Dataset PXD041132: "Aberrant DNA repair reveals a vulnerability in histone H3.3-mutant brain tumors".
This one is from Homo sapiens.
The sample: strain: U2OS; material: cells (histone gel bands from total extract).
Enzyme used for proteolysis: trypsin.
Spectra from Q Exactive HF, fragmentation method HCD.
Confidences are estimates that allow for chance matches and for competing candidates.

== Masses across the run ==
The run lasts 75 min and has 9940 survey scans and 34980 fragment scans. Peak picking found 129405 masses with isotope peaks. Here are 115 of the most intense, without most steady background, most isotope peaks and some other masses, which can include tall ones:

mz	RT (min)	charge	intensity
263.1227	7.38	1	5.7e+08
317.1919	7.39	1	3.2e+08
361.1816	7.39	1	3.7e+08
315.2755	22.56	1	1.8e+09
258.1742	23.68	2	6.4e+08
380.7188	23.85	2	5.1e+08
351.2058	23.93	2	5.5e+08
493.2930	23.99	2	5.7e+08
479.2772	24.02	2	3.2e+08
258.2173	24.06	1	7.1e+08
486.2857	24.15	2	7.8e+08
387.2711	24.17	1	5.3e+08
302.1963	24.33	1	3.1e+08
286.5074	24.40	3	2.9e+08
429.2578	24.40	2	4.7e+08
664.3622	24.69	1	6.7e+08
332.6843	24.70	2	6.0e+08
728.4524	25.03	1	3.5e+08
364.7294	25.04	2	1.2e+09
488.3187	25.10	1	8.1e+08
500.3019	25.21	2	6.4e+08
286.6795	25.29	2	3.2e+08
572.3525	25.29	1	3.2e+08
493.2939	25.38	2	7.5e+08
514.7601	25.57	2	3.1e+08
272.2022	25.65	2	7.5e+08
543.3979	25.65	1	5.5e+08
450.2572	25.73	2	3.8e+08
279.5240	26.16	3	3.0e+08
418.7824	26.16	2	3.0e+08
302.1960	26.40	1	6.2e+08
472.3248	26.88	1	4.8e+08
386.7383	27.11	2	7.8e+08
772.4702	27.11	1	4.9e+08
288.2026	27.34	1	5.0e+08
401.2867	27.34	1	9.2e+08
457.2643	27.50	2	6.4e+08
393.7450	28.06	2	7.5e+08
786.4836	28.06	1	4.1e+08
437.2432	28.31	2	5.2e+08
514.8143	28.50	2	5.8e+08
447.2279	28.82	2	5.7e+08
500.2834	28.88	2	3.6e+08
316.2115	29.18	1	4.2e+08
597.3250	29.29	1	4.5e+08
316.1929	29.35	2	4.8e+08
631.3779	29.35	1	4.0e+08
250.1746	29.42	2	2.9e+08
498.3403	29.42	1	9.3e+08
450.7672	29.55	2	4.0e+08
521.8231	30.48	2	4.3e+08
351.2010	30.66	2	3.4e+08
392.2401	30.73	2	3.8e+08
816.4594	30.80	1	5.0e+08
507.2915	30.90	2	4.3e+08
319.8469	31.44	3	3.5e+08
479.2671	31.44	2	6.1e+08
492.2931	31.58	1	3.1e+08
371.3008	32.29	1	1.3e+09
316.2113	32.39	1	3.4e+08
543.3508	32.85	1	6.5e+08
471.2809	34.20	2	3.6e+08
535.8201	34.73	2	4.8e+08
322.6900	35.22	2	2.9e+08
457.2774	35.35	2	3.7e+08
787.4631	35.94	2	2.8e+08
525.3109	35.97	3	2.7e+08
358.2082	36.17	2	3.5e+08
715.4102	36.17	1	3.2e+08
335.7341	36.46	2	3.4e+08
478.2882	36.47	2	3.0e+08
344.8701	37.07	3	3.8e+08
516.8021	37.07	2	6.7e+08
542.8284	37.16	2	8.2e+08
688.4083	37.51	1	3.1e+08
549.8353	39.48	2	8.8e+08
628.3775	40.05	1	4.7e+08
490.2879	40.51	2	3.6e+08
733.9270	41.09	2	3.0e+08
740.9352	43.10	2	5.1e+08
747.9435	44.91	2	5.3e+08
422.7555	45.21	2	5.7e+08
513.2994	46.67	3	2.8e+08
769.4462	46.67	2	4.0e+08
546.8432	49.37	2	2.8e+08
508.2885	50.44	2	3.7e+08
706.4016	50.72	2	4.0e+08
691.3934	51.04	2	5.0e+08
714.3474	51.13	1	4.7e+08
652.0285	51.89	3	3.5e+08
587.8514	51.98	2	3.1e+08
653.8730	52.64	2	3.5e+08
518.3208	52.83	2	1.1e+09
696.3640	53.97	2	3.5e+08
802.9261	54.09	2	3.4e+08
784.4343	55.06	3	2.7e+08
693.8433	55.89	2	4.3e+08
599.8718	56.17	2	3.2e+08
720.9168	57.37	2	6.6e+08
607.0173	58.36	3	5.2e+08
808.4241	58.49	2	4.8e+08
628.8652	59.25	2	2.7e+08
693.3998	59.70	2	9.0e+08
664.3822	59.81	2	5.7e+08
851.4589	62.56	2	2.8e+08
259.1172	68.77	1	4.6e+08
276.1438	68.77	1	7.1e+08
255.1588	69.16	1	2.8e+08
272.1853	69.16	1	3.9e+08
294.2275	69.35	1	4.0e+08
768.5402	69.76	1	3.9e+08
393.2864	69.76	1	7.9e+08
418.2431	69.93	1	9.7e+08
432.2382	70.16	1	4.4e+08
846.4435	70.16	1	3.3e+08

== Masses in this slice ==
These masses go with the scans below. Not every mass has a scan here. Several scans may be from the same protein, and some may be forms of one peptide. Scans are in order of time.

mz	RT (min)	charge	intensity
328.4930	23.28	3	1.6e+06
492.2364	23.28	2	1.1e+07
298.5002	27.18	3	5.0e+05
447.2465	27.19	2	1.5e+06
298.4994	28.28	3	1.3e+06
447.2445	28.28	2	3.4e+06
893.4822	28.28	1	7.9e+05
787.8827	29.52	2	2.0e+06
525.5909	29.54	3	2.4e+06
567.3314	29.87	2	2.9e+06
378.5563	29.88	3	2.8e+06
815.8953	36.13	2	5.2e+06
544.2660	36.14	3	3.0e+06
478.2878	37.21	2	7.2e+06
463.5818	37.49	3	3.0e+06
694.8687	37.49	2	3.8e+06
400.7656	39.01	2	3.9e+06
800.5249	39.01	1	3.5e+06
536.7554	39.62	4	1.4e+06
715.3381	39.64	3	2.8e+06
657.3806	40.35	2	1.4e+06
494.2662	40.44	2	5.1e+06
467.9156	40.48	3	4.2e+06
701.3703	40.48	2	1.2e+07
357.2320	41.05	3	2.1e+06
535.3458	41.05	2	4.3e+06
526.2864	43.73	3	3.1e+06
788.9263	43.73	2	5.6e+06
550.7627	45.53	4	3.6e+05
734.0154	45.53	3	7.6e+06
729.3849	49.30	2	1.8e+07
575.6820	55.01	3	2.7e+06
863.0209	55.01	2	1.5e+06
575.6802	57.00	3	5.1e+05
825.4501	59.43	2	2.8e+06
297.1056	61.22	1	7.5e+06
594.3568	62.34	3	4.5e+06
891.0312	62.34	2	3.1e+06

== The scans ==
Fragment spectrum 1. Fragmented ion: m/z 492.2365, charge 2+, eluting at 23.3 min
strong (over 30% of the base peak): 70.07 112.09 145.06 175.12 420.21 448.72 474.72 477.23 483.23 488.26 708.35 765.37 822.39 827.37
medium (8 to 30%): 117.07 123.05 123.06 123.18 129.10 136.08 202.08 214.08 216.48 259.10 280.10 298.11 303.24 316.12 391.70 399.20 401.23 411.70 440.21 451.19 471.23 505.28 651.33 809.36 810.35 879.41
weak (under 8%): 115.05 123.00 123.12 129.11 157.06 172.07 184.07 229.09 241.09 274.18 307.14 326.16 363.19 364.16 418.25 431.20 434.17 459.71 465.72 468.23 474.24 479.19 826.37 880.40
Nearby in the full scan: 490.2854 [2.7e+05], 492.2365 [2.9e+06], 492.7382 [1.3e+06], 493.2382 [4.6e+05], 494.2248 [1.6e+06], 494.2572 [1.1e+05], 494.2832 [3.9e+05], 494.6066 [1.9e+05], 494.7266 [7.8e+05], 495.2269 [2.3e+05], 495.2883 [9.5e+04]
Proposed sequence: SGGGGYSSRR (prob. 99%)
Assigned peaks: 175.12 y1 | 483.23 prec-H2O++ | 488.26 y4-NH3 | 145.06 b2 | 448.72 y9++ | 420.21 y8++ | 112.09 R-NH3 immonium | 708.35 y6-NH3 | 822.39 y8-NH3 | 765.37 y7-NH3 | 809.36 b9 | 202.08 b3 | 117.07 a2 | 651.33 y5-NH3 | 401.23 y3-NH3 | 879.41 y9-NH3 | 316.12 b5 | 391.70 y7++ | 136.08 Y immonium | 440.21 y9-NH3++ | 411.70 y8-NH3++ | 505.28 y4 | 298.11 b5-H2O | 451.19 a6 | 259.10 b4 | 363.19 y6++ | 115.05 internal GG | 479.19 b6 | 184.07 b3-H2O | 241.09 b4-H2O | 129.11 R immonium | 326.16 y5-NH3++ | 418.25 y3 | 172.07 internal GGG | 229.09 internal GGGG

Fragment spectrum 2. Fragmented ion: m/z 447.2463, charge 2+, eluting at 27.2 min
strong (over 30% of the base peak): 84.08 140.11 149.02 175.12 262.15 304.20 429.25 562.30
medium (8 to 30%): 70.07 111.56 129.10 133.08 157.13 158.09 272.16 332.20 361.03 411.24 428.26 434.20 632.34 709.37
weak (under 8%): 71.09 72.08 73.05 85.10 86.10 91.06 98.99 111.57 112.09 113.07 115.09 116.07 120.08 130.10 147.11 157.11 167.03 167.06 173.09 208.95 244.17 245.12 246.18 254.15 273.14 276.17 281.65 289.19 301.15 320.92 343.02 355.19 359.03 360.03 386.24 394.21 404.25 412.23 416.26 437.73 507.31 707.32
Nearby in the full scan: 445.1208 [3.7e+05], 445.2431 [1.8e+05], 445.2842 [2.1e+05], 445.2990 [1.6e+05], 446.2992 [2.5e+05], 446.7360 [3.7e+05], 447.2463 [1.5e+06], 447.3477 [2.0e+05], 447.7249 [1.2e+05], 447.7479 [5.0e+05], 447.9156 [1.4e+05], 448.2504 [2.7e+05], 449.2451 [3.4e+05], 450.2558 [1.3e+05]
Proposed sequence: K[Propionyl]FKGDSR (prob. 90%)
Assigned peaks: 262.15 y2 | 175.12 y1 | 304.20 a2 | 84.08 K-NH3 immonium | 562.30 y5 | 157.13 a1 | 632.34 b5 | 434.20 y4 | 709.37 y6 | 158.09 y1-NH3 | 332.20 b2 | 245.12 y2-NH3 | 112.09 R-NH3 immonium | 301.15 internal KGD | 120.08 F immonium | 276.17 internal FK | 355.19 y6++ | 157.11 y1-H2O | 273.14 y5-NH3++ | 281.65 y5++

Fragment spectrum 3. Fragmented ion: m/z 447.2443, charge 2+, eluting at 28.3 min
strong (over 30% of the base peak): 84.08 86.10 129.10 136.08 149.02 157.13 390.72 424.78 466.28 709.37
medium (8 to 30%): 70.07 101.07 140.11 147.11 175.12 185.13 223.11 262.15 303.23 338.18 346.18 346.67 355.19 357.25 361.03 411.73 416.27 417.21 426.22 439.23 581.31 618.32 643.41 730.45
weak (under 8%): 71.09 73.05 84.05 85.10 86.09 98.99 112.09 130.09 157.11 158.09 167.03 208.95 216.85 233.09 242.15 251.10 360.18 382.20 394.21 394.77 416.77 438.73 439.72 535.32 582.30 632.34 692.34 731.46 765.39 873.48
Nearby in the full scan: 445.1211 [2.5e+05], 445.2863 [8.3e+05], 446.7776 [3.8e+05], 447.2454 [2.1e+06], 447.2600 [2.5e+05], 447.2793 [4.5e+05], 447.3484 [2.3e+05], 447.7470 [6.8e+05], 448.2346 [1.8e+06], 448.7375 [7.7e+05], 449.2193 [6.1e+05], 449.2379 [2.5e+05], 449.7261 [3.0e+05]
Proposed sequence: ALQDYRK (prob. 85%)
Assigned peaks: 157.13 a2 | 86.10 L/I immonium | 136.08 Y immonium | 709.37 y5 | 84.08 K-NH3 immonium | 129.10 y1-H2O | 466.28 y3 | 346.67 y5-NH3++ | 581.31 y4 | 185.13 b2 | 101.07 Q immonium | 411.73 y6++ | 147.11 y1 | 346.18 y5-H2O++ | 355.19 y5++ | 692.34 y5-NH3 | 438.73 prec-NH3++ | 84.05 Q-NH3 immonium | 112.09 R-NH3 immonium | 130.09 y1-NH3

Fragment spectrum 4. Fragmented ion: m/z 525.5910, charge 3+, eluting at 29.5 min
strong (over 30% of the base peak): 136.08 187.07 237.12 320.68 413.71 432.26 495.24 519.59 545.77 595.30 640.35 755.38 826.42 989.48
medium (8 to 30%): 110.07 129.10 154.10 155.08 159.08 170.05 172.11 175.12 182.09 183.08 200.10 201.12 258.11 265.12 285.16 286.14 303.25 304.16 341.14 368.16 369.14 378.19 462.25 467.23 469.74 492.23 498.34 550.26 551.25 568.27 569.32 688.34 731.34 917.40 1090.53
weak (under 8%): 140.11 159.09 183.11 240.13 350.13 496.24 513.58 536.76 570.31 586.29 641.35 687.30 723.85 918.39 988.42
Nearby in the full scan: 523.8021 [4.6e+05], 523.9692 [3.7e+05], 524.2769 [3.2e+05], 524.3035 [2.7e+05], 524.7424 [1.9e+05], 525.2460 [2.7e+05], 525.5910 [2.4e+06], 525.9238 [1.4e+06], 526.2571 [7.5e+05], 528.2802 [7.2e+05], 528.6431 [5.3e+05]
Proposed sequence: QAGEVTYADAHKER (prob. 99%)
Assigned peaks: 545.77 y9++ | 187.07 internal GE | 826.42 y7 | 519.59 prec-H2O+++ | 495.24 y8++ | 755.38 y6 | 136.08 Y immonium | 640.35 y5 | 595.30 y10++ | 989.48 y8 | 413.71 y7++ | 237.12 internal TY-CO | 432.26 y3 | 320.68 y5++ | 569.32 y4 | 175.12 y1 | 688.34 y12++ | 1090.53 y9 | 172.11 a2 | 369.14 b4-NH3 | 183.08 b2-NH3 | 917.40 b9-H2O | 285.16 y4++ | 110.07 H immonium | 304.16 y2 | 265.12 internal TY | 568.27 b6-H2O | 182.09 b2-H2O | 378.19 y6++ | 200.10 b2 | 368.16 b4-H2O | 201.12 internal VT | 159.08 internal GE-CO | 467.23 b5-H2O | 731.34 b7-H2O | 286.14 internal GEV | 536.76 y9-H2O++ | 723.85 y13++ | 918.39 b9-NH3 | 586.29 b6 | 183.11 internal VT-H2O

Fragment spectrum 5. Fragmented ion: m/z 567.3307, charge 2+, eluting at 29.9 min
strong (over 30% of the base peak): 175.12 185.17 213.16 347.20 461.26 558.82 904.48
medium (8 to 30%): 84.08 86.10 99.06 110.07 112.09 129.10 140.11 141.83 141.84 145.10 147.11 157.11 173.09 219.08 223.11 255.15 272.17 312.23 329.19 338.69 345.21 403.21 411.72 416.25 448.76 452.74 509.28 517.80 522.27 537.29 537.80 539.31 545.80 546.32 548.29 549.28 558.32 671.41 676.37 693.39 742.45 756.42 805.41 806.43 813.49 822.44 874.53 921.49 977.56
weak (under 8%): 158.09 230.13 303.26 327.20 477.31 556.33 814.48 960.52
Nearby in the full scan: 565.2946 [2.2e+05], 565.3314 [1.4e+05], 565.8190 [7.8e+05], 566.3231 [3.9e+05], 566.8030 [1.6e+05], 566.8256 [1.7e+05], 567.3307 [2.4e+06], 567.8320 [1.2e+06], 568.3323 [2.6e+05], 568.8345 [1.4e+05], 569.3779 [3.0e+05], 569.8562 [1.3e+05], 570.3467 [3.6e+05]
Proposed sequence: VIVEHARGPR (prob. 99%)
Assigned peaks: 558.82 prec-NH3++ | 185.17 a2 | 347.20 y6++ | 213.16 b2 | 175.12 y1 | 904.48 y8-NH3 | 461.26 y8++ | 452.74 y8-NH3++ | 86.10 L/I immonium | 805.41 y7-NH3 | 676.37 y6-NH3 | 329.19 y3 | 255.15 y2-NH3 | 539.31 y5-NH3 | 338.69 y6-NH3++ | 517.80 y9++ | 272.17 y2 | 112.09 R-NH3 immonium | 157.11 y1-H2O | 693.39 y6 | 312.23 b3 | 411.72 y7++ | 822.44 y7 | 403.21 y7-NH3++ | 110.07 H immonium | 158.09 y1-NH3 | 556.33 y5

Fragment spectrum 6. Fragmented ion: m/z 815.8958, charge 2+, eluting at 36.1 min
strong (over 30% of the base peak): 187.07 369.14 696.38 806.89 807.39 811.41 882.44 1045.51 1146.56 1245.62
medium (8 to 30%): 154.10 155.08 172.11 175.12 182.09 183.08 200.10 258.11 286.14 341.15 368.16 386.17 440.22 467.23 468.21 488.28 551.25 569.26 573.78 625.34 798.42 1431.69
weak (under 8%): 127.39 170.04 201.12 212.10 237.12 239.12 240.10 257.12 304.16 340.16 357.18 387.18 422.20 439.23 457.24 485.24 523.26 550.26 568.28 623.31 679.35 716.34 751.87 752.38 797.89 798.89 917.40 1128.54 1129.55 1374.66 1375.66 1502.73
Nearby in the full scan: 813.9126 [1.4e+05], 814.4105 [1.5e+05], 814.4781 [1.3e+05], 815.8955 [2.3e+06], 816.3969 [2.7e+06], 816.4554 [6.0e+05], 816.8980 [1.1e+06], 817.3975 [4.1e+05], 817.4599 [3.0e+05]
Against scan 4, the neutral mass is about 56.03 Da heavier. The peaks in common include scan 4's b2, y1 and y2. Moved by the same mass: scan 4's y3 to 488.28, y4 to 625.34, y5 to 696.38, y6 to 811.41, y7 to 882.44.
Proposed sequence: QAGEVTYADAHK[Propionyl]ER (prob. 90%)
Assigned peaks: 1146.56 y9 | 807.39 prec-NH3++ | 1045.51 y8 | 882.44 y7 | 696.38 y5 | 187.07 internal GE | 806.89 prec-H2O++ | 1245.62 y10 | 811.41 y6 | 369.14 b4-NH3 | 1431.69 y12 | 368.16 b4-H2O | 200.10 b2 | 386.17 b4 | 625.34 y4 | 172.11 a2 | 175.12 y1 | 488.28 y3 | 569.26 b6-NH3 | 182.09 b2-H2O | 467.23 b5-H2O | 183.08 b2-NH3 | 258.11 internal AGE | 573.78 y9++ | 468.21 b5-NH3 | 286.14 internal GEV | 304.16 y2 | 523.26 y8++ | 201.12 internal VT | 357.18 internal AGEV | 716.34 y12++ | 623.31 y10++ | 485.24 b5 | 257.12 b3 | 239.12 b3-H2O | 1375.66 y11 M+1 | 1374.66 y11 | 1502.73 y13 | 240.10 b3-NH3 | 917.40 b9-H2O | 1128.54 y9-H2O | 568.28 b6-H2O | 679.35 y5-NH3 | 752.38 y13++ M+1 | 751.87 y13++ | 457.24 a5

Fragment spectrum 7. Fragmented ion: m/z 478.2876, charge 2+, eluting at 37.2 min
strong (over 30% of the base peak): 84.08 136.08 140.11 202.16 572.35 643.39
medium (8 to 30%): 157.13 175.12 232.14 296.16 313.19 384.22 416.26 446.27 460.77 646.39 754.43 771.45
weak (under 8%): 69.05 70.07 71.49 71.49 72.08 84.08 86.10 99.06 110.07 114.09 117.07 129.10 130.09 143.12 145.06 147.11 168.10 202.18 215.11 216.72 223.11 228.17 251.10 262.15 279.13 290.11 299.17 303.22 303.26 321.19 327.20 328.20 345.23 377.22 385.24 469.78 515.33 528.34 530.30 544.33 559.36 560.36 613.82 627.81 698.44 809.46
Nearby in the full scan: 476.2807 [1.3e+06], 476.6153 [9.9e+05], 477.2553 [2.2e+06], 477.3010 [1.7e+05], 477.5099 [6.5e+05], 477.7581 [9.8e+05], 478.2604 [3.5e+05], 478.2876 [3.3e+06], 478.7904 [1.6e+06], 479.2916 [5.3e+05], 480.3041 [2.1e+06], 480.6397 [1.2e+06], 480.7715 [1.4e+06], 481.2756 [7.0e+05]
Proposed sequence: K[Propionyl]QAGVAIGR (prob. 85%); else [Propionyl]-KQAGVAIGR (prob. 5%)
Assigned peaks under the best match: 643.39 y7 | 572.35 y6 | 313.19 b2 | 157.13 a1 | 771.45 y8 | 416.26 y4 | 754.43 y8-NH3 | 175.12 y1 | 232.14 y2 | 296.16 b2-NH3 | 384.22 b3 | 86.10 L/I immonium | 72.08 V immonium | 345.23 y3 | 515.33 y5 | 299.17 internal AGVA | 215.11 y2-NH3 | 328.20 y3-NH3 | 469.78 prec-NH3++

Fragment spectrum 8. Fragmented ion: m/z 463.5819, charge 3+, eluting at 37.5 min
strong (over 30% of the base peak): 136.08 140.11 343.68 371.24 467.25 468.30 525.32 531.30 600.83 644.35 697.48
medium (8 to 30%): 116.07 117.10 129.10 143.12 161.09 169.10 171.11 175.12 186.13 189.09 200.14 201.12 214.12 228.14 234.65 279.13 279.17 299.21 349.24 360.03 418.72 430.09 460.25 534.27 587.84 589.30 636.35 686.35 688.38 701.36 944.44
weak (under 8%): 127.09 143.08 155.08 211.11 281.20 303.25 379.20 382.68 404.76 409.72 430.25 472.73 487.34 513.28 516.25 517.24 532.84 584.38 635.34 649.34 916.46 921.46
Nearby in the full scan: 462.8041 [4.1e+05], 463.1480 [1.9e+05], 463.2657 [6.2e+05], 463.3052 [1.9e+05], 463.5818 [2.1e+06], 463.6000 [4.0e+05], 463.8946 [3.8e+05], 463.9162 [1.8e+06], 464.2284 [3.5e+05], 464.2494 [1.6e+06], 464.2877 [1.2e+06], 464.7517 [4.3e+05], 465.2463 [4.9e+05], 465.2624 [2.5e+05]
Proposed sequence: TSGRDK[Propionyl]YGPPVR (prob. 90%)
Assigned peaks: 644.35 y11++ | 600.83 y10++ | 525.32 y5 | 468.30 y4 | 136.08 Y immonium | 371.24 y3 | 175.12 y1 | 186.13 y3++ | 161.09 a2 | 234.65 y4++ | 688.38 y6 | 701.36 b6 | 189.09 b2 | 921.46 b8 | 635.34 y11-H2O++ | 127.09 internal GP-CO | 155.08 internal GP | 517.24 b5 | 513.28 internal GRDK[Propionyl]

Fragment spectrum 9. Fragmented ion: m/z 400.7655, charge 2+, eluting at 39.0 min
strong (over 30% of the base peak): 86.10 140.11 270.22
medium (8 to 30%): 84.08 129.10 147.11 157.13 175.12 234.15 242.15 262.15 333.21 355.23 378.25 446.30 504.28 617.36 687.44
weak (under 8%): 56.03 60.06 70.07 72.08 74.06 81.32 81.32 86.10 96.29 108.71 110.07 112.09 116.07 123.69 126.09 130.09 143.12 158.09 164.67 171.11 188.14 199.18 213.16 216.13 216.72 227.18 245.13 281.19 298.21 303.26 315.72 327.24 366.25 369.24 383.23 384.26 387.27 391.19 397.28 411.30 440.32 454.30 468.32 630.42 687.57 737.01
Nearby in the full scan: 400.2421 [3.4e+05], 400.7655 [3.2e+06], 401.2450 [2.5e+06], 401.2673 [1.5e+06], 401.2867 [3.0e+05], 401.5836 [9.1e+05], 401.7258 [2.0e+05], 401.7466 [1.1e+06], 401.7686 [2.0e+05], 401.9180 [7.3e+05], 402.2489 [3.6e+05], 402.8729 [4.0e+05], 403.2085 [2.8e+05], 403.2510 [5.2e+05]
Proposed sequence: LGK[Propionyl]IVSK (prob. 90%)
Assigned peaks: 86.10 L/I immonium | 270.22 internal K[Propionyl]I-CO | 355.23 b3 | 84.08 K-NH3 immonium | 687.44 y6 | 234.15 y2 | 333.21 y3 | 129.10 y1-H2O | 242.15 internal GK[Propionyl] | 446.30 y4 | 147.11 y1 | 298.21 internal K[Propionyl]I | 171.11 b2 | 130.09 y1-NH3 | 630.42 y5 | 454.30 internal GK[Propionyl]IV | 143.12 a2 | 72.08 V immonium | 216.13 y2-H2O | 315.72 y5++ | 468.32 b4 | 327.24 a3 | 213.16 internal IV | 397.28 internal K[Propionyl]IV

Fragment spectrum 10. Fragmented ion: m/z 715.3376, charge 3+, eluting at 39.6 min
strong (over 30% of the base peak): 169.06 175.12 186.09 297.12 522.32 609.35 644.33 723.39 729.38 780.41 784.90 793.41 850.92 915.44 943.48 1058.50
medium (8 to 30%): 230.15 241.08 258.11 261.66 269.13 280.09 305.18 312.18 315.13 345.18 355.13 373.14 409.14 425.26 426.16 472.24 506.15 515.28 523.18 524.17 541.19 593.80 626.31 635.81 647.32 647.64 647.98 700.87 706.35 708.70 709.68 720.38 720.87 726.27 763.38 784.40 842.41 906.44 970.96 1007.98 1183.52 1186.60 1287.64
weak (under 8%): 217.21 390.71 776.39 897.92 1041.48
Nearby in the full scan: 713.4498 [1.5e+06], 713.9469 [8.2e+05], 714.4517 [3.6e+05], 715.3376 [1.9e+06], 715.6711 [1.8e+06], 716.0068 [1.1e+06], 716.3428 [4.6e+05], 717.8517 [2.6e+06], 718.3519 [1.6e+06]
Proposed sequence: EGQEDQGLTKDYGNSPLHR (prob. 99%)
Assigned peaks: 297.12 b3-H2O | 780.41 y7 | 522.32 y4 | 729.38 y13++ | 915.44 y16++ | 1058.50 y9 | 850.92 y15++ | 784.90 y14-NH3++ | 943.48 y8 | 175.12 y1 | 644.33 y11++ | 609.35 y5 | 186.09 internal GQ | 723.39 y6 | 169.06 b2-H2O | 793.41 y14++ | 593.80 y10++ | 906.44 y16-H2O++ | 312.18 y2 | 426.16 b4-H2O | 726.27 b7-H2O | 784.40 y14-H2O++ | 541.19 b5-H2O | 720.87 y13-NH3++ | 842.41 y15-NH3++ | 261.66 y4++ | 1183.52 b11-H2O | 700.87 y12++ | 1287.64 y11 | 315.13 b3 | 230.15 internal TK | 1186.60 y10 | 720.38 y13-H2O++ | 258.11 internal QE | 305.18 y5++ | 1007.98 y18++ | 345.18 internal TKD | 472.24 y8++ | 970.96 y17-NH3++ | 635.81 y11-NH3++ | 425.26 y3 | 355.13 internal QED-H2O | 763.38 y7-NH3 | 373.14 internal QED | 390.71 y7++ | 1041.48 y9-NH3

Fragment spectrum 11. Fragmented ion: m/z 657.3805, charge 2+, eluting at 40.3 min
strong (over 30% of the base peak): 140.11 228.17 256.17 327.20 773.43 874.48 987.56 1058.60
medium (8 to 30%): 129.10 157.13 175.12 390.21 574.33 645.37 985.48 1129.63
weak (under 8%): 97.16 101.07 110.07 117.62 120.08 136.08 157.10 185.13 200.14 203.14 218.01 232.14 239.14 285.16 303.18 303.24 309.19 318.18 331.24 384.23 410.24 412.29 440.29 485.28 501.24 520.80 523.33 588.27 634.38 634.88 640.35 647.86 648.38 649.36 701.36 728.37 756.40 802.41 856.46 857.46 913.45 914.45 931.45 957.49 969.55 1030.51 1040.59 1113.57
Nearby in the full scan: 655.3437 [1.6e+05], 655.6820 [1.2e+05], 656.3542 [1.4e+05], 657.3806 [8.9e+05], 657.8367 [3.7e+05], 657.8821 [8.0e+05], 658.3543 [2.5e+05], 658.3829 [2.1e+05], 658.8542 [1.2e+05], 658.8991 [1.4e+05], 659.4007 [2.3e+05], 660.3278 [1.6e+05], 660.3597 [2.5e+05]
Proposed sequence: K[Propionyl]AALTQAK[Propionyl]SQR (prob. 90%)
Assigned peaks: 327.20 b3 | 1058.60 y9 | 874.48 y7 | 228.17 a2 | 987.56 y8 | 256.17 b2 | 773.43 y6 | 1129.63 y10 | 157.13 a1 | 645.37 y5 | 175.12 y1 | 390.21 y3 | 574.33 y4 | 440.29 b4 | 412.29 a4 | 309.19 b3-H2O | 756.40 y6-NH3 | 239.14 b2-NH3 | 101.07 Q immonium | 1040.59 y9-H2O | 520.80 y9-H2O++ | 303.18 y2 | 523.33 b5-H2O | 969.55 y8-H2O | 648.38 prec-H2O++ | 485.28 y8-H2O++ | 185.13 internal AL | 856.46 y7-H2O

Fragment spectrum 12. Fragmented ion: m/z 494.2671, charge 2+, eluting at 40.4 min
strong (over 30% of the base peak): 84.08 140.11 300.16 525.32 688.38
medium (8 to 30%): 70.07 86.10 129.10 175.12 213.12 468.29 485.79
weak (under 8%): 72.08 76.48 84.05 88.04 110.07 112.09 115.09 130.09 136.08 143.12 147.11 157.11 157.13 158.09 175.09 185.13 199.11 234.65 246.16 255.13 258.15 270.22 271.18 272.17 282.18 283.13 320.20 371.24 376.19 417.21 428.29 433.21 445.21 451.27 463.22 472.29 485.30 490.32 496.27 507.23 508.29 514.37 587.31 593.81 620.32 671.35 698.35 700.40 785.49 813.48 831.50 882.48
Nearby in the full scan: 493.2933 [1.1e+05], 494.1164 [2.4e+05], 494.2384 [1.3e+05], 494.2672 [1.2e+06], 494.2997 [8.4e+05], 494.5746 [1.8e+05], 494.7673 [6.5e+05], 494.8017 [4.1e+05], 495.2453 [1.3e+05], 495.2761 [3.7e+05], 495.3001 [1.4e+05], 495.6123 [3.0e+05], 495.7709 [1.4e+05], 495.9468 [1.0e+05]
Against scan 8, this peptide measures about 401.20 Da lighter. Recurring here: scan 8's y1, y3, y4, y4++, y5 and y6. Shifted by that mass: scan 8's b6 to 300.16 (b2 here).
Proposed sequence: DK[Propionyl]YGPPVR (prob. 90%)
Assigned peaks: 688.38 y6 | 525.32 y5 | 300.16 b2 | 468.29 y4 | 175.12 y1 | 70.07 P immonium | 72.08 V immonium | 136.08 Y immonium | 283.13 b2-NH3 | 463.22 b3 | 88.04 a1 | 451.27 y4-NH3 | 508.29 y5-NH3 | 371.24 y3 | 112.09 R-NH3 immonium | 671.35 y6-NH3 | 445.21 b3-H2O | 158.09 y1-NH3 | 234.65 y4++ | 157.11 y1-H2O

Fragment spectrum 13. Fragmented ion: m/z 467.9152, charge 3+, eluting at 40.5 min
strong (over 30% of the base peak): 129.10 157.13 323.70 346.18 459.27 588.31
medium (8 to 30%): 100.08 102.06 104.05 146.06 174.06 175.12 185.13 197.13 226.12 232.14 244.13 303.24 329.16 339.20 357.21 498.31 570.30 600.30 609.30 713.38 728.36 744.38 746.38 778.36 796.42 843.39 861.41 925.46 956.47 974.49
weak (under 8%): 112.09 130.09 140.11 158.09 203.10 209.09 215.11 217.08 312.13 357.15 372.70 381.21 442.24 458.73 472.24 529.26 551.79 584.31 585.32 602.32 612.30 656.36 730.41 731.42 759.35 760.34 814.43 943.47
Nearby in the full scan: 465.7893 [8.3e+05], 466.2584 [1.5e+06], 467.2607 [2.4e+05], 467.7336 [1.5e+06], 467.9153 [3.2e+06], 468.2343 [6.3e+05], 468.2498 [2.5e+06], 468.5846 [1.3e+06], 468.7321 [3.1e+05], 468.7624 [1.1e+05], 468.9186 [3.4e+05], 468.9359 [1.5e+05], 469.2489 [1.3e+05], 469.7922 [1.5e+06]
Proposed sequence: ALDKLDGTEINGR (prob. 99%)
Assigned peaks: 157.13 a2 | 459.27 y4 | 346.18 y3 | 588.31 y5 | 861.41 y8 | 974.49 y9 | 746.38 y7 | 175.12 y1 | 185.13 b2 | 102.06 E immonium | 244.13 internal DK | 232.14 y2 | 329.16 y3-NH3 | 843.39 y8-H2O | 570.30 y5-H2O | 609.30 y11++ | 357.21 internal LDK | 713.38 b7 | 728.36 y7-H2O | 600.30 y11-H2O++ | 956.47 y9-H2O | 796.42 b8-H2O | 925.46 b9-H2O | 472.24 b9++ | 551.79 y10++ | 158.09 y1-NH3 | 943.47 b9 | 814.43 b8 | 112.09 R-NH3 immonium | 656.36 b6 | 442.24 y4-NH3 | 215.11 y2-NH3

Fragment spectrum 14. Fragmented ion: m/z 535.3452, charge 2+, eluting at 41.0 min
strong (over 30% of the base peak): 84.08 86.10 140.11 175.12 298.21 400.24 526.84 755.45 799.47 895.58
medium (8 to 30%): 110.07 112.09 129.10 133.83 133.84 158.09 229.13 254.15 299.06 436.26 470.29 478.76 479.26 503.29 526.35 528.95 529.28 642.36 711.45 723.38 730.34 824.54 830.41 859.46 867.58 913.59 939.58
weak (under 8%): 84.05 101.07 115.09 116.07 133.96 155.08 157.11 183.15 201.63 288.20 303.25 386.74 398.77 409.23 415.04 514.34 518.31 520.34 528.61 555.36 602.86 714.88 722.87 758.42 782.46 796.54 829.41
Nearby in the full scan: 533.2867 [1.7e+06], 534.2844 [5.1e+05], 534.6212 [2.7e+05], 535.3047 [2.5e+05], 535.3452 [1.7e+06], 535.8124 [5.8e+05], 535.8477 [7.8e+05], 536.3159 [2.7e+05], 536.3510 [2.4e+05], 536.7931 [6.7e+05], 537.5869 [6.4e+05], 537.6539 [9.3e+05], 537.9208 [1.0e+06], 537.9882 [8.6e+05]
Proposed sequence: LK[Propionyl]IRGSLAR (prob. 90%)
Assigned peaks: 175.12 y1 | 86.10 L/I immonium | 755.45 y7-NH3 | 526.84 prec-NH3++ | 895.58 b8 | 298.21 b2 | 642.36 y6-NH3 | 112.09 R-NH3 immonium | 503.29 y5 | 824.54 b7 | 867.58 a8 | 158.09 y1-NH3 | 470.29 y8-NH3++ | 229.13 y2-NH3 | 939.58 y8-NH3 | 711.45 b6 | 796.54 a7 | 157.11 y1-H2O | 386.74 y7++

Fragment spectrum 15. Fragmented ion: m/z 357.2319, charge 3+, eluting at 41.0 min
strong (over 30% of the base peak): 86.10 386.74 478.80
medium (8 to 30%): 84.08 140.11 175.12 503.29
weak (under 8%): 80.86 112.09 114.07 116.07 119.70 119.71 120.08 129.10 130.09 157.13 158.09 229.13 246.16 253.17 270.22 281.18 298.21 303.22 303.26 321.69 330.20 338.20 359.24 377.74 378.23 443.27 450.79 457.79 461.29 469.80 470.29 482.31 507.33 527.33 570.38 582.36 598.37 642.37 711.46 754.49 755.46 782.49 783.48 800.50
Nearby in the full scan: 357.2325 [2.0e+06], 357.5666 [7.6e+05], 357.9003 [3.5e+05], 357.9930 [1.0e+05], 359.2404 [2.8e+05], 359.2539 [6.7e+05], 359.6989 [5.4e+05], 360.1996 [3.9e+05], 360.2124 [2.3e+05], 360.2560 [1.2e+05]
Same neutral mass as scan 14, at another charge and at about the same time. Shared peaks include that scan's b2, b6, y1, y5 and y7++.
Proposed sequence: LK[Propionyl]IRGSLAR (prob. 90%)
Assigned peaks: 478.80 y8++ | 86.10 L/I immonium | 386.74 y7++ | 175.12 y1 | 503.29 y5 | 330.20 y6++ | 470.29 y8-NH3++ | 642.37 y6-NH3 | 158.09 y1-NH3 | 270.22 a2 | 298.21 b2 | 112.09 R-NH3 immonium | 246.16 y2 | 229.13 y2-NH3 | 711.46 b6 | 378.23 y7-NH3++ | 359.24 y3 | 755.46 y7-NH3 | 469.80 y8-H2O++ | 321.69 y6-NH3++ | 377.74 y7-H2O++ | 281.18 b2-NH3

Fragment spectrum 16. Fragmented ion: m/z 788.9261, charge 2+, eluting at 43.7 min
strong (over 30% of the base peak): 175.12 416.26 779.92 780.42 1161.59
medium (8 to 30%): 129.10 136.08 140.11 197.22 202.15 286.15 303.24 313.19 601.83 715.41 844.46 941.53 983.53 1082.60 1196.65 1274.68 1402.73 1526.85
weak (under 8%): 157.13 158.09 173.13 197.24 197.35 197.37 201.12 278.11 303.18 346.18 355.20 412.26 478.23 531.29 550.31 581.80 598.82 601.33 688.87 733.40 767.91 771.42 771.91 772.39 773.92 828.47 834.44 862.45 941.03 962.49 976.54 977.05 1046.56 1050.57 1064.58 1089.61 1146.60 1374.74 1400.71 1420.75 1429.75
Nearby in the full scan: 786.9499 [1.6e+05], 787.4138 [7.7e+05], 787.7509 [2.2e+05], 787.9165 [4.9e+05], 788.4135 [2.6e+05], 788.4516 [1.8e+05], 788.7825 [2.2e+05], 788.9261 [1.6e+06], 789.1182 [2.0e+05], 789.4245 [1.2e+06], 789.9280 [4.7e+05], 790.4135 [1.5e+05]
Proposed sequence: LSYNVREK[Propionyl]DIQR (prob. 90%)
Assigned peaks: 416.26 y3 | 1161.59 b9 | 175.12 y1 | 780.42 prec-NH3++ | 779.92 prec-H2O++ | 136.08 Y immonium | 1402.73 b11 | 983.53 y7-NH3 | 715.41 y5 | 844.46 y6 | 1196.65 y9-NH3 | 286.15 y2-NH3 | 1274.68 b10 | 1082.60 y8-NH3 | 201.12 b2 | 531.29 y4 | 733.40 b6 | 303.18 y2 | 862.45 b7 | 598.82 y9-NH3++ | 346.18 b3-H2O | 1046.56 b8 | 173.13 a2 | 550.31 y8++ | 688.87 y10++ | 158.09 y1-NH3 | 1374.74 a11 | 278.11 internal YN | 478.23 b4

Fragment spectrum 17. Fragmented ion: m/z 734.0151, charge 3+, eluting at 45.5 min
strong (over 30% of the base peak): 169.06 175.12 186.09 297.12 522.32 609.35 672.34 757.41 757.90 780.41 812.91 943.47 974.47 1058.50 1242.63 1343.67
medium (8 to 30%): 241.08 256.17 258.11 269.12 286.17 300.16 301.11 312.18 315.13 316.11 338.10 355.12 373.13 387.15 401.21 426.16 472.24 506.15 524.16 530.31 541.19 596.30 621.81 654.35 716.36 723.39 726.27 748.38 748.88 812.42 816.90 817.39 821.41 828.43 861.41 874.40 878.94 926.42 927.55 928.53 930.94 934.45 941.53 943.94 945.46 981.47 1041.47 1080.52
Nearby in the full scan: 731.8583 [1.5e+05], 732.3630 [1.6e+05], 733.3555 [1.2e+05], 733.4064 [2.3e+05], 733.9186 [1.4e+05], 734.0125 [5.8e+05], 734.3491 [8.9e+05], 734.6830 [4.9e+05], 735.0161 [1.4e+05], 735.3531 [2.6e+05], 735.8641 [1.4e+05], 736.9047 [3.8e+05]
Compared with scan 10, this peptide measures about 56.03 Da heavier. Recurring here: scan 10's y2, y4, y5, y6, y7, y8, y8++ and y9. Moved by the same mass, divided by the ion's charge: scan 10's y10 to 1242.63, y10++ to 621.81, y11 to 1343.67, y11++ to 672.34, y15++ to 878.94.
Proposed sequence: EGQEDQGLTK[Propionyl]DYGNSPLHR (prob. 90%)
Assigned peaks: 297.12 b3-H2O | 943.47 y8 | 1058.50 y9 | 780.41 y7 | 522.32 y4 | 175.12 y1 | 186.09 internal GQ | 672.34 y11++ | 609.35 y5 | 812.91 y14-NH3++ | 1242.63 y10 | 1343.67 y11 | 169.06 b2-H2O | 312.18 y2 | 723.39 y6 | 621.81 y10++ | 401.21 internal TK[Propionyl]D | 878.94 y15++ | 541.19 b5-H2O | 812.42 y14-H2O++ | 258.11 internal QE | 300.16 internal K[Propionyl]D | 315.13 b3 | 748.88 y13-NH3++ | 426.16 b4-H2O | 934.45 y16-H2O++ | 726.27 b7-H2O | 286.17 internal TK[Propionyl] | 1041.47 y9-NH3 | 472.24 y8++ | 748.38 y13-H2O++

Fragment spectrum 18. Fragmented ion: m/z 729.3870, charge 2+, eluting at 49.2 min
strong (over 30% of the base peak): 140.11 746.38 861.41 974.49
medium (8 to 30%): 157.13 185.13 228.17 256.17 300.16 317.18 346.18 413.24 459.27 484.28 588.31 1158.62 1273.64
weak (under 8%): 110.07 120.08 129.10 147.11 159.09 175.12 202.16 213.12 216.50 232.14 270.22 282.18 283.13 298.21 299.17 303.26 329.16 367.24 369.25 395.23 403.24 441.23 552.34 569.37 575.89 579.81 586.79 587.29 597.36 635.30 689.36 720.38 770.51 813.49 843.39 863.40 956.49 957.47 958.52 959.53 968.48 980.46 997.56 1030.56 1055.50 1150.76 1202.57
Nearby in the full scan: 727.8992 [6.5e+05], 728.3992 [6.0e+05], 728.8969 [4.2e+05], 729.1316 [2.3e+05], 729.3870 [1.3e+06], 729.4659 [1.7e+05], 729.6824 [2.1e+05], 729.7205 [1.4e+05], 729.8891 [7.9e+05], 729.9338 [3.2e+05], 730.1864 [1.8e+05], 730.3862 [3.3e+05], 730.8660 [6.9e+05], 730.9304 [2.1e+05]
Against scan 13, the neutral mass is about 56.04 Da heavier. The peaks in common include scan 13's y1, y2, y3, y4, y5, y7, y8 and y9. Moved by the same mass, divided by the ion's charge: that scan's y10++ to 579.81.
Proposed sequence: ALDK[Propionyl]LDGTEINGR (prob. 90%)
Assigned peaks: 861.41 y8 | 974.49 y9 | 746.38 y7 | 300.16 b3 | 157.13 a2 | 484.28 b4 | 413.24 internal LDK[Propionyl] | 1273.64 y11 | 185.13 b2 | 346.18 y3 | 588.31 y5 | 459.27 y4 | 1158.62 y10 | 689.36 y6 | 232.14 y2 | 175.12 y1 | 270.22 internal K[Propionyl]L-CO | 956.49 y9-H2O | 597.36 b5 | 957.47 y9-NH3 | 298.21 internal K[Propionyl]L | 569.37 a5 | 329.16 y3-NH3 | 579.81 y10++ | 720.38 prec-H2O++

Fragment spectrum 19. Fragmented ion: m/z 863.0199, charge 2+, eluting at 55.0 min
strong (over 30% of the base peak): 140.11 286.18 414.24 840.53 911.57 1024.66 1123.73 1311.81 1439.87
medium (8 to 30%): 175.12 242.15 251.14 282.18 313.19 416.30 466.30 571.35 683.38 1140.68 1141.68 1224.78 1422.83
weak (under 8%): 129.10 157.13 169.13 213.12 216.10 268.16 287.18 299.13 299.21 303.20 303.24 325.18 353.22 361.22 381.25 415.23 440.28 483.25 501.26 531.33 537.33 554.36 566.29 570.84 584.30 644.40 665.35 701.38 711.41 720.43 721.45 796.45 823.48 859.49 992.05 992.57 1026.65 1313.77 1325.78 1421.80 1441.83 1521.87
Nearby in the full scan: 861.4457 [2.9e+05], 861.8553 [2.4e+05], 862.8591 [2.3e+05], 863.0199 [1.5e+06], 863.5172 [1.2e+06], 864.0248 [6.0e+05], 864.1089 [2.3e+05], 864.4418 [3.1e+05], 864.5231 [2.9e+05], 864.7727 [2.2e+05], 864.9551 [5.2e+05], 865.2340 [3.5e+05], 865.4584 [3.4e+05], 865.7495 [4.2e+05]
Proposed sequence: TK[Propionyl]QSTVLAPVIDLKR (prob. 90%)
Assigned peaks: 840.53 y7 | 1024.66 y9 | 286.18 b2 | 911.57 y8 | 1311.81 y12 | 414.24 b3 | 1439.87 y13 | 1123.73 y10 | 1224.78 y11 | 175.12 y1 | 416.30 y3 | 313.19 internal K[Propionyl]Q | 1422.83 b13 | 683.38 b6-H2O | 282.18 internal LAP | 531.33 y4 | 381.25 internal VLAP | 483.25 b4-H2O | 268.16 b2-H2O | 216.10 internal QS

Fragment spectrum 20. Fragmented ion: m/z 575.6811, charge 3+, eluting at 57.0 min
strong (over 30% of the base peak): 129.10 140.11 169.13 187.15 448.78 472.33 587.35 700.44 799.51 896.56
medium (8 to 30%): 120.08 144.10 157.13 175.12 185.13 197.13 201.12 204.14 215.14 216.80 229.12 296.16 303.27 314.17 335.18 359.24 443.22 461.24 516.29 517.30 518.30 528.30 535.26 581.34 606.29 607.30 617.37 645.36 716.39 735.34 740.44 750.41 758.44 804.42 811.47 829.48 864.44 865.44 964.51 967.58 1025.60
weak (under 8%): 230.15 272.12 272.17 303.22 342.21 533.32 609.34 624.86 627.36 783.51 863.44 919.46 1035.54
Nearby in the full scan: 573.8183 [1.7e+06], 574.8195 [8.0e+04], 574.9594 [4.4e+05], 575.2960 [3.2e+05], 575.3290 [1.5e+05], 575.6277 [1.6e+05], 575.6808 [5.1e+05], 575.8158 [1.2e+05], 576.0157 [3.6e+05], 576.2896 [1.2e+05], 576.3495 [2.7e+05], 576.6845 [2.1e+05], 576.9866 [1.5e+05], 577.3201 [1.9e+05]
Proposed sequence: TKQSTVLAPVIDLK[Propionyl]R (prob. 90%)
Assigned peaks: 700.44 y5 | 896.56 y7 | 587.35 y4 | 169.13 internal PV-CO | 799.51 y6 | 448.78 y7++ | 472.33 y3 | 197.13 internal PV | 829.48 b8 | 645.36 b6 | 175.12 y1 | 314.17 b6-H2O++ | 157.13 internal LA-CO | 758.44 b7 | 185.13 internal LA | 811.47 b8-H2O | 617.37 a6 | 967.58 y8 | 201.12 internal TV | 359.24 y2 | 229.12 internal ID | 1025.60 b10 | 740.44 b7-H2O | 627.36 b12++ | 342.21 y2-NH3 | 230.15 b2

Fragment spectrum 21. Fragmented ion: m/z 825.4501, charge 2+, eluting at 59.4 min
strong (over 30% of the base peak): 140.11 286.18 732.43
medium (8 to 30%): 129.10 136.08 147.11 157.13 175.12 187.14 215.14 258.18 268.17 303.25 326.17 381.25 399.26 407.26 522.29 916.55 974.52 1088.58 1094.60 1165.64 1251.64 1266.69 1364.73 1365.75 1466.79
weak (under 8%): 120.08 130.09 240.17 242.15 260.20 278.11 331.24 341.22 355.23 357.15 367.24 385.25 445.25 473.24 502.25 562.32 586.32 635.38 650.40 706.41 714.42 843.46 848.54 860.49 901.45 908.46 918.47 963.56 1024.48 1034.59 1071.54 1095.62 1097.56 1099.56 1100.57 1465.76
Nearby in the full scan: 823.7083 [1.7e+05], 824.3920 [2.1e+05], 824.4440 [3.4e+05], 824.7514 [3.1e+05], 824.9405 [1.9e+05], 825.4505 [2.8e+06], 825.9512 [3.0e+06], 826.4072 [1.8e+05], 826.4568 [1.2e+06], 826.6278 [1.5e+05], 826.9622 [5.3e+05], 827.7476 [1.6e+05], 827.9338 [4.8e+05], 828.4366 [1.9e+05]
Proposed sequence: K[Propionyl]TLYNNQPIDFLK (prob. 90%)
Assigned peaks: 732.43 y6 | 286.18 b2 | 399.26 b3 | 381.25 b3-H2O | 1088.58 y9 | 1251.64 y10 | 1364.73 y11 | 268.17 b2-H2O | 258.18 a2 | 157.13 a1 | 136.08 Y immonium | 187.14 internal TL-CO | 522.29 y4 | 129.10 y1-H2O | 974.52 y8 | 147.11 y1 | 407.26 y3 | 215.14 internal TL | 326.17 internal PID | 473.24 internal PIDF | 586.32 internal PIDFL | 1465.76 y12 | 843.46 y7-NH3 | 278.11 internal YN | 130.09 y1-NH3 | 260.20 y2 | 357.15 internal NNQ | 1071.54 y9-NH3 | 860.49 y7 | 562.32 b4 | 918.47 b7 | 901.45 b7-NH3 | 120.08 F immonium | 635.38 y5 | 714.42 y6-H2O

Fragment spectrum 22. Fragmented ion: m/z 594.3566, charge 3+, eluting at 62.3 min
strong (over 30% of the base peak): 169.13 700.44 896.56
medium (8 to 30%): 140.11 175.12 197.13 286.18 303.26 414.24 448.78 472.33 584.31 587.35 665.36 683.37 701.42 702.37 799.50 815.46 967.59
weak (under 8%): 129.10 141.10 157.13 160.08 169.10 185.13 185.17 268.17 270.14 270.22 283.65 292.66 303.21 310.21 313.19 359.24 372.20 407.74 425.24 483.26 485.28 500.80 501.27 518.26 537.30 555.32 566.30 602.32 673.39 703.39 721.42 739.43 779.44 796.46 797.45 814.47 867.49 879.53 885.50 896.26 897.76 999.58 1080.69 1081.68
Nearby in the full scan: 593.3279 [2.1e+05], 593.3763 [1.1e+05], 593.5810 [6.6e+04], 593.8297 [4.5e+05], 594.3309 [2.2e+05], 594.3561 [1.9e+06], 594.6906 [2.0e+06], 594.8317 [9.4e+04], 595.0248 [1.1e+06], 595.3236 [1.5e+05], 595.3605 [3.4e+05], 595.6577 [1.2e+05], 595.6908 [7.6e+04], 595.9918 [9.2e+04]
Against scan 19, this peptide measures about 56.02 Da heavier. Shared peaks include scan 19's b2, b3 and y1. Moved by the same mass: that scan's y3 to 472.33, y4 to 587.35, y7 to 896.56, y8 to 967.59.
Proposed sequence: TK[Propionyl]QSTVLAPVIDLK[Propionyl]R (prob. 90%)
Assigned peaks: 896.56 y7 | 700.44 y5 | 169.13 internal PV-CO | 587.35 y4 | 448.78 y7++ | 799.50 y6 | 472.33 y3 | 683.37 b6-H2O | 197.13 internal PV | 584.31 b5-H2O | 967.59 y8 | 175.12 y1 | 414.24 b3 | 286.18 b2 | 313.19 internal K[Propionyl]Q | 602.32 b5 | 814.47 b7 | 157.13 internal LA-CO | 867.49 b8-H2O | 796.46 b7-H2O | 268.17 b2-H2O | 425.24 internal PVID | 501.27 b4 | 169.10 internal AP | 407.74 b7++ | 885.50 b8 | 292.66 b5-H2O++ | 879.53 y7-NH3 | 185.13 internal LA | 310.21 internal PVI | 359.24 y2 | 483.26 b4-H2O | 141.10 internal AP-CO

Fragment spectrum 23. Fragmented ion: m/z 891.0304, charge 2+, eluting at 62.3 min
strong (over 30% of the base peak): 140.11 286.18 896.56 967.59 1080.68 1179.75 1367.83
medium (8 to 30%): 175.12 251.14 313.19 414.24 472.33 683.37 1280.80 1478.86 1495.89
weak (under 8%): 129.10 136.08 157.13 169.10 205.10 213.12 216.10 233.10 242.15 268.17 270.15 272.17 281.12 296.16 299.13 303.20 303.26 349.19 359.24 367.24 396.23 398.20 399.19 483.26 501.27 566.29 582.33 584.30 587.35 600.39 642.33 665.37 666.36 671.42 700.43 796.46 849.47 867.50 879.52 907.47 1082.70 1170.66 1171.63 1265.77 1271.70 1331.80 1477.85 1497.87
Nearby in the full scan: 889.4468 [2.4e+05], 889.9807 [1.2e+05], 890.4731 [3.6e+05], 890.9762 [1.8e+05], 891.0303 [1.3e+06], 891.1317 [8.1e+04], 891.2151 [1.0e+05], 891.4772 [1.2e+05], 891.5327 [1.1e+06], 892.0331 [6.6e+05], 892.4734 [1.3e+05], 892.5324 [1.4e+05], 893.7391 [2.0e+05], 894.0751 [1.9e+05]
Same neutral mass as scan 22, in a different charge state and at about the same time. Recurring here: that scan's b4, y1, y2, y3, y4, y5, y7 and y8.
Proposed sequence: TK[Propionyl]QSTVLAPVIDLK[Propionyl]R (prob. 90%)
Assigned peaks: 896.56 y7 | 1080.68 y9 | 967.59 y8 | 286.18 b2 | 1367.83 y12 | 1179.75 y10 | 414.24 b3 | 1495.89 y13 | 472.33 y3 | 1280.80 y11 | 313.19 internal K[Propionyl]Q | 175.12 y1 | 1478.86 y13-NH3 | 683.37 b6-H2O | 587.35 y4 | 584.30 b5-H2O | 268.17 b2-H2O | 483.26 b4-H2O | 700.43 y5 | 396.23 b3-H2O | 501.27 b4 | 359.24 y2 | 216.10 internal QS | 796.46 b7-H2O | 867.50 b8-H2O | 169.10 internal AP

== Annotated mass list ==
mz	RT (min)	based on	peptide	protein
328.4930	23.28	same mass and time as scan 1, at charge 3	SGGGGYSSRR	SRSF6
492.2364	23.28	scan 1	SGGGGYSSRR	SRSF6
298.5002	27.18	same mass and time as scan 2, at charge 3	K[Propionyl]FKGDSR	PTBP1
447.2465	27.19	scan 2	K[Propionyl]FKGDSR	PTBP1
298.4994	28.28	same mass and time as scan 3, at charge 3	ALQDYRK	-
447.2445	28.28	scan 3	ALQDYRK	-
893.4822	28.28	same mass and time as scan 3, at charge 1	ALQDYRK	-
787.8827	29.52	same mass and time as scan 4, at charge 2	QAGEVTYADAHKER	SRSF6
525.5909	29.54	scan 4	QAGEVTYADAHKER	SRSF6
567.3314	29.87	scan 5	VIVEHARGPR	SRSF6 (or a close relative)
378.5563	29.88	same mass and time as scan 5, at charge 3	VIVEHARGPR	SRSF6 (or a close relative)
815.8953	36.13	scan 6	QAGEVTYADAHK[Propionyl]ER	SRSF6
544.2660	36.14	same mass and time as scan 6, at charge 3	QAGEVTYADAHK[Propionyl]ER	SRSF6
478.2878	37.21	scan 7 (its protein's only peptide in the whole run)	K[Propionyl]QAGVAIGR (site uncertain)	PHF5A (rests on one peptide)
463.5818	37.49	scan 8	TSGRDK[Propionyl]YGPPVR	SRSF6
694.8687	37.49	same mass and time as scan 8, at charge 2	TSGRDK[Propionyl]YGPPVR	SRSF6
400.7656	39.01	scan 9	LGK[Propionyl]IVSK	CALU
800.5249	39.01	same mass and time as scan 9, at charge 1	LGK[Propionyl]IVSK	CALU
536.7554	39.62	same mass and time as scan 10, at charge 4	EGQEDQGLTKDYGNSPLHR	PTBP1
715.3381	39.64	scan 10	EGQEDQGLTKDYGNSPLHR	PTBP1
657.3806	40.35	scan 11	K[Propionyl]AALTQAK[Propionyl]SQR	RBM17
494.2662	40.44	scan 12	DK[Propionyl]YGPPVR	SRSF6
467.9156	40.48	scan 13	ALDKLDGTEINGR	SRSF6
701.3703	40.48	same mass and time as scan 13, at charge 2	ALDKLDGTEINGR	SRSF6
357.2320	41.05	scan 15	LK[Propionyl]IRGSLAR	RPS25
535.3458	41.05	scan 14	LK[Propionyl]IRGSLAR	RPS25
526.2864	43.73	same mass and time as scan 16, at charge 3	LSYNVREK[Propionyl]DIQR	SRSF6
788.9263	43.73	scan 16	LSYNVREK[Propionyl]DIQR	SRSF6
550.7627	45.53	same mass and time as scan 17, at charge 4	EGQEDQGLTK[Propionyl]DYGNSPLHR	PTBP1
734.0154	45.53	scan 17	EGQEDQGLTK[Propionyl]DYGNSPLHR	PTBP1
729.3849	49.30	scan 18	ALDK[Propionyl]LDGTEINGR	SRSF6
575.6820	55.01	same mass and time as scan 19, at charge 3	TK[Propionyl]QSTVLAPVIDLKR	RBM17
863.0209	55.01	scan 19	TK[Propionyl]QSTVLAPVIDLKR	RBM17
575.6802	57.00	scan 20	TKQSTVLAPVIDLK[Propionyl]R	RBM17
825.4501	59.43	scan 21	K[Propionyl]TLYNNQPIDFLK	BLMH
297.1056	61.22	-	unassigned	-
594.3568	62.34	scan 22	TK[Propionyl]QSTVLAPVIDLK[Propionyl]R	RBM17
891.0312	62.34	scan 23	TK[Propionyl]QSTVLAPVIDLK[Propionyl]R	RBM17

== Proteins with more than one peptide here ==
- Scans 1, 4, 5, 6, 8, 12, 13, 16 and 18: 7 peptides of Serine/arginine-rich splicing factor 6 (SRSF6, Q13247). These scans cover residues 9-20, 65-74, 86-107, 132-145 and 162-174 of its 344 residues. 1 of the peptides could also come from a close relative.
- Scans 2, 10 and 17: 2 peptides of Polypyrimidine tract-binding protein 1 (PTBP1, P26599). These scans cover residues 46-52 and 445-463 of its 557 residues.
- Scans 11, 19, 20, 22 and 23: 2 peptides of Splicing factor 45 (RBM17, Q96I25). These scans cover residues 34-59 of its 401 residues.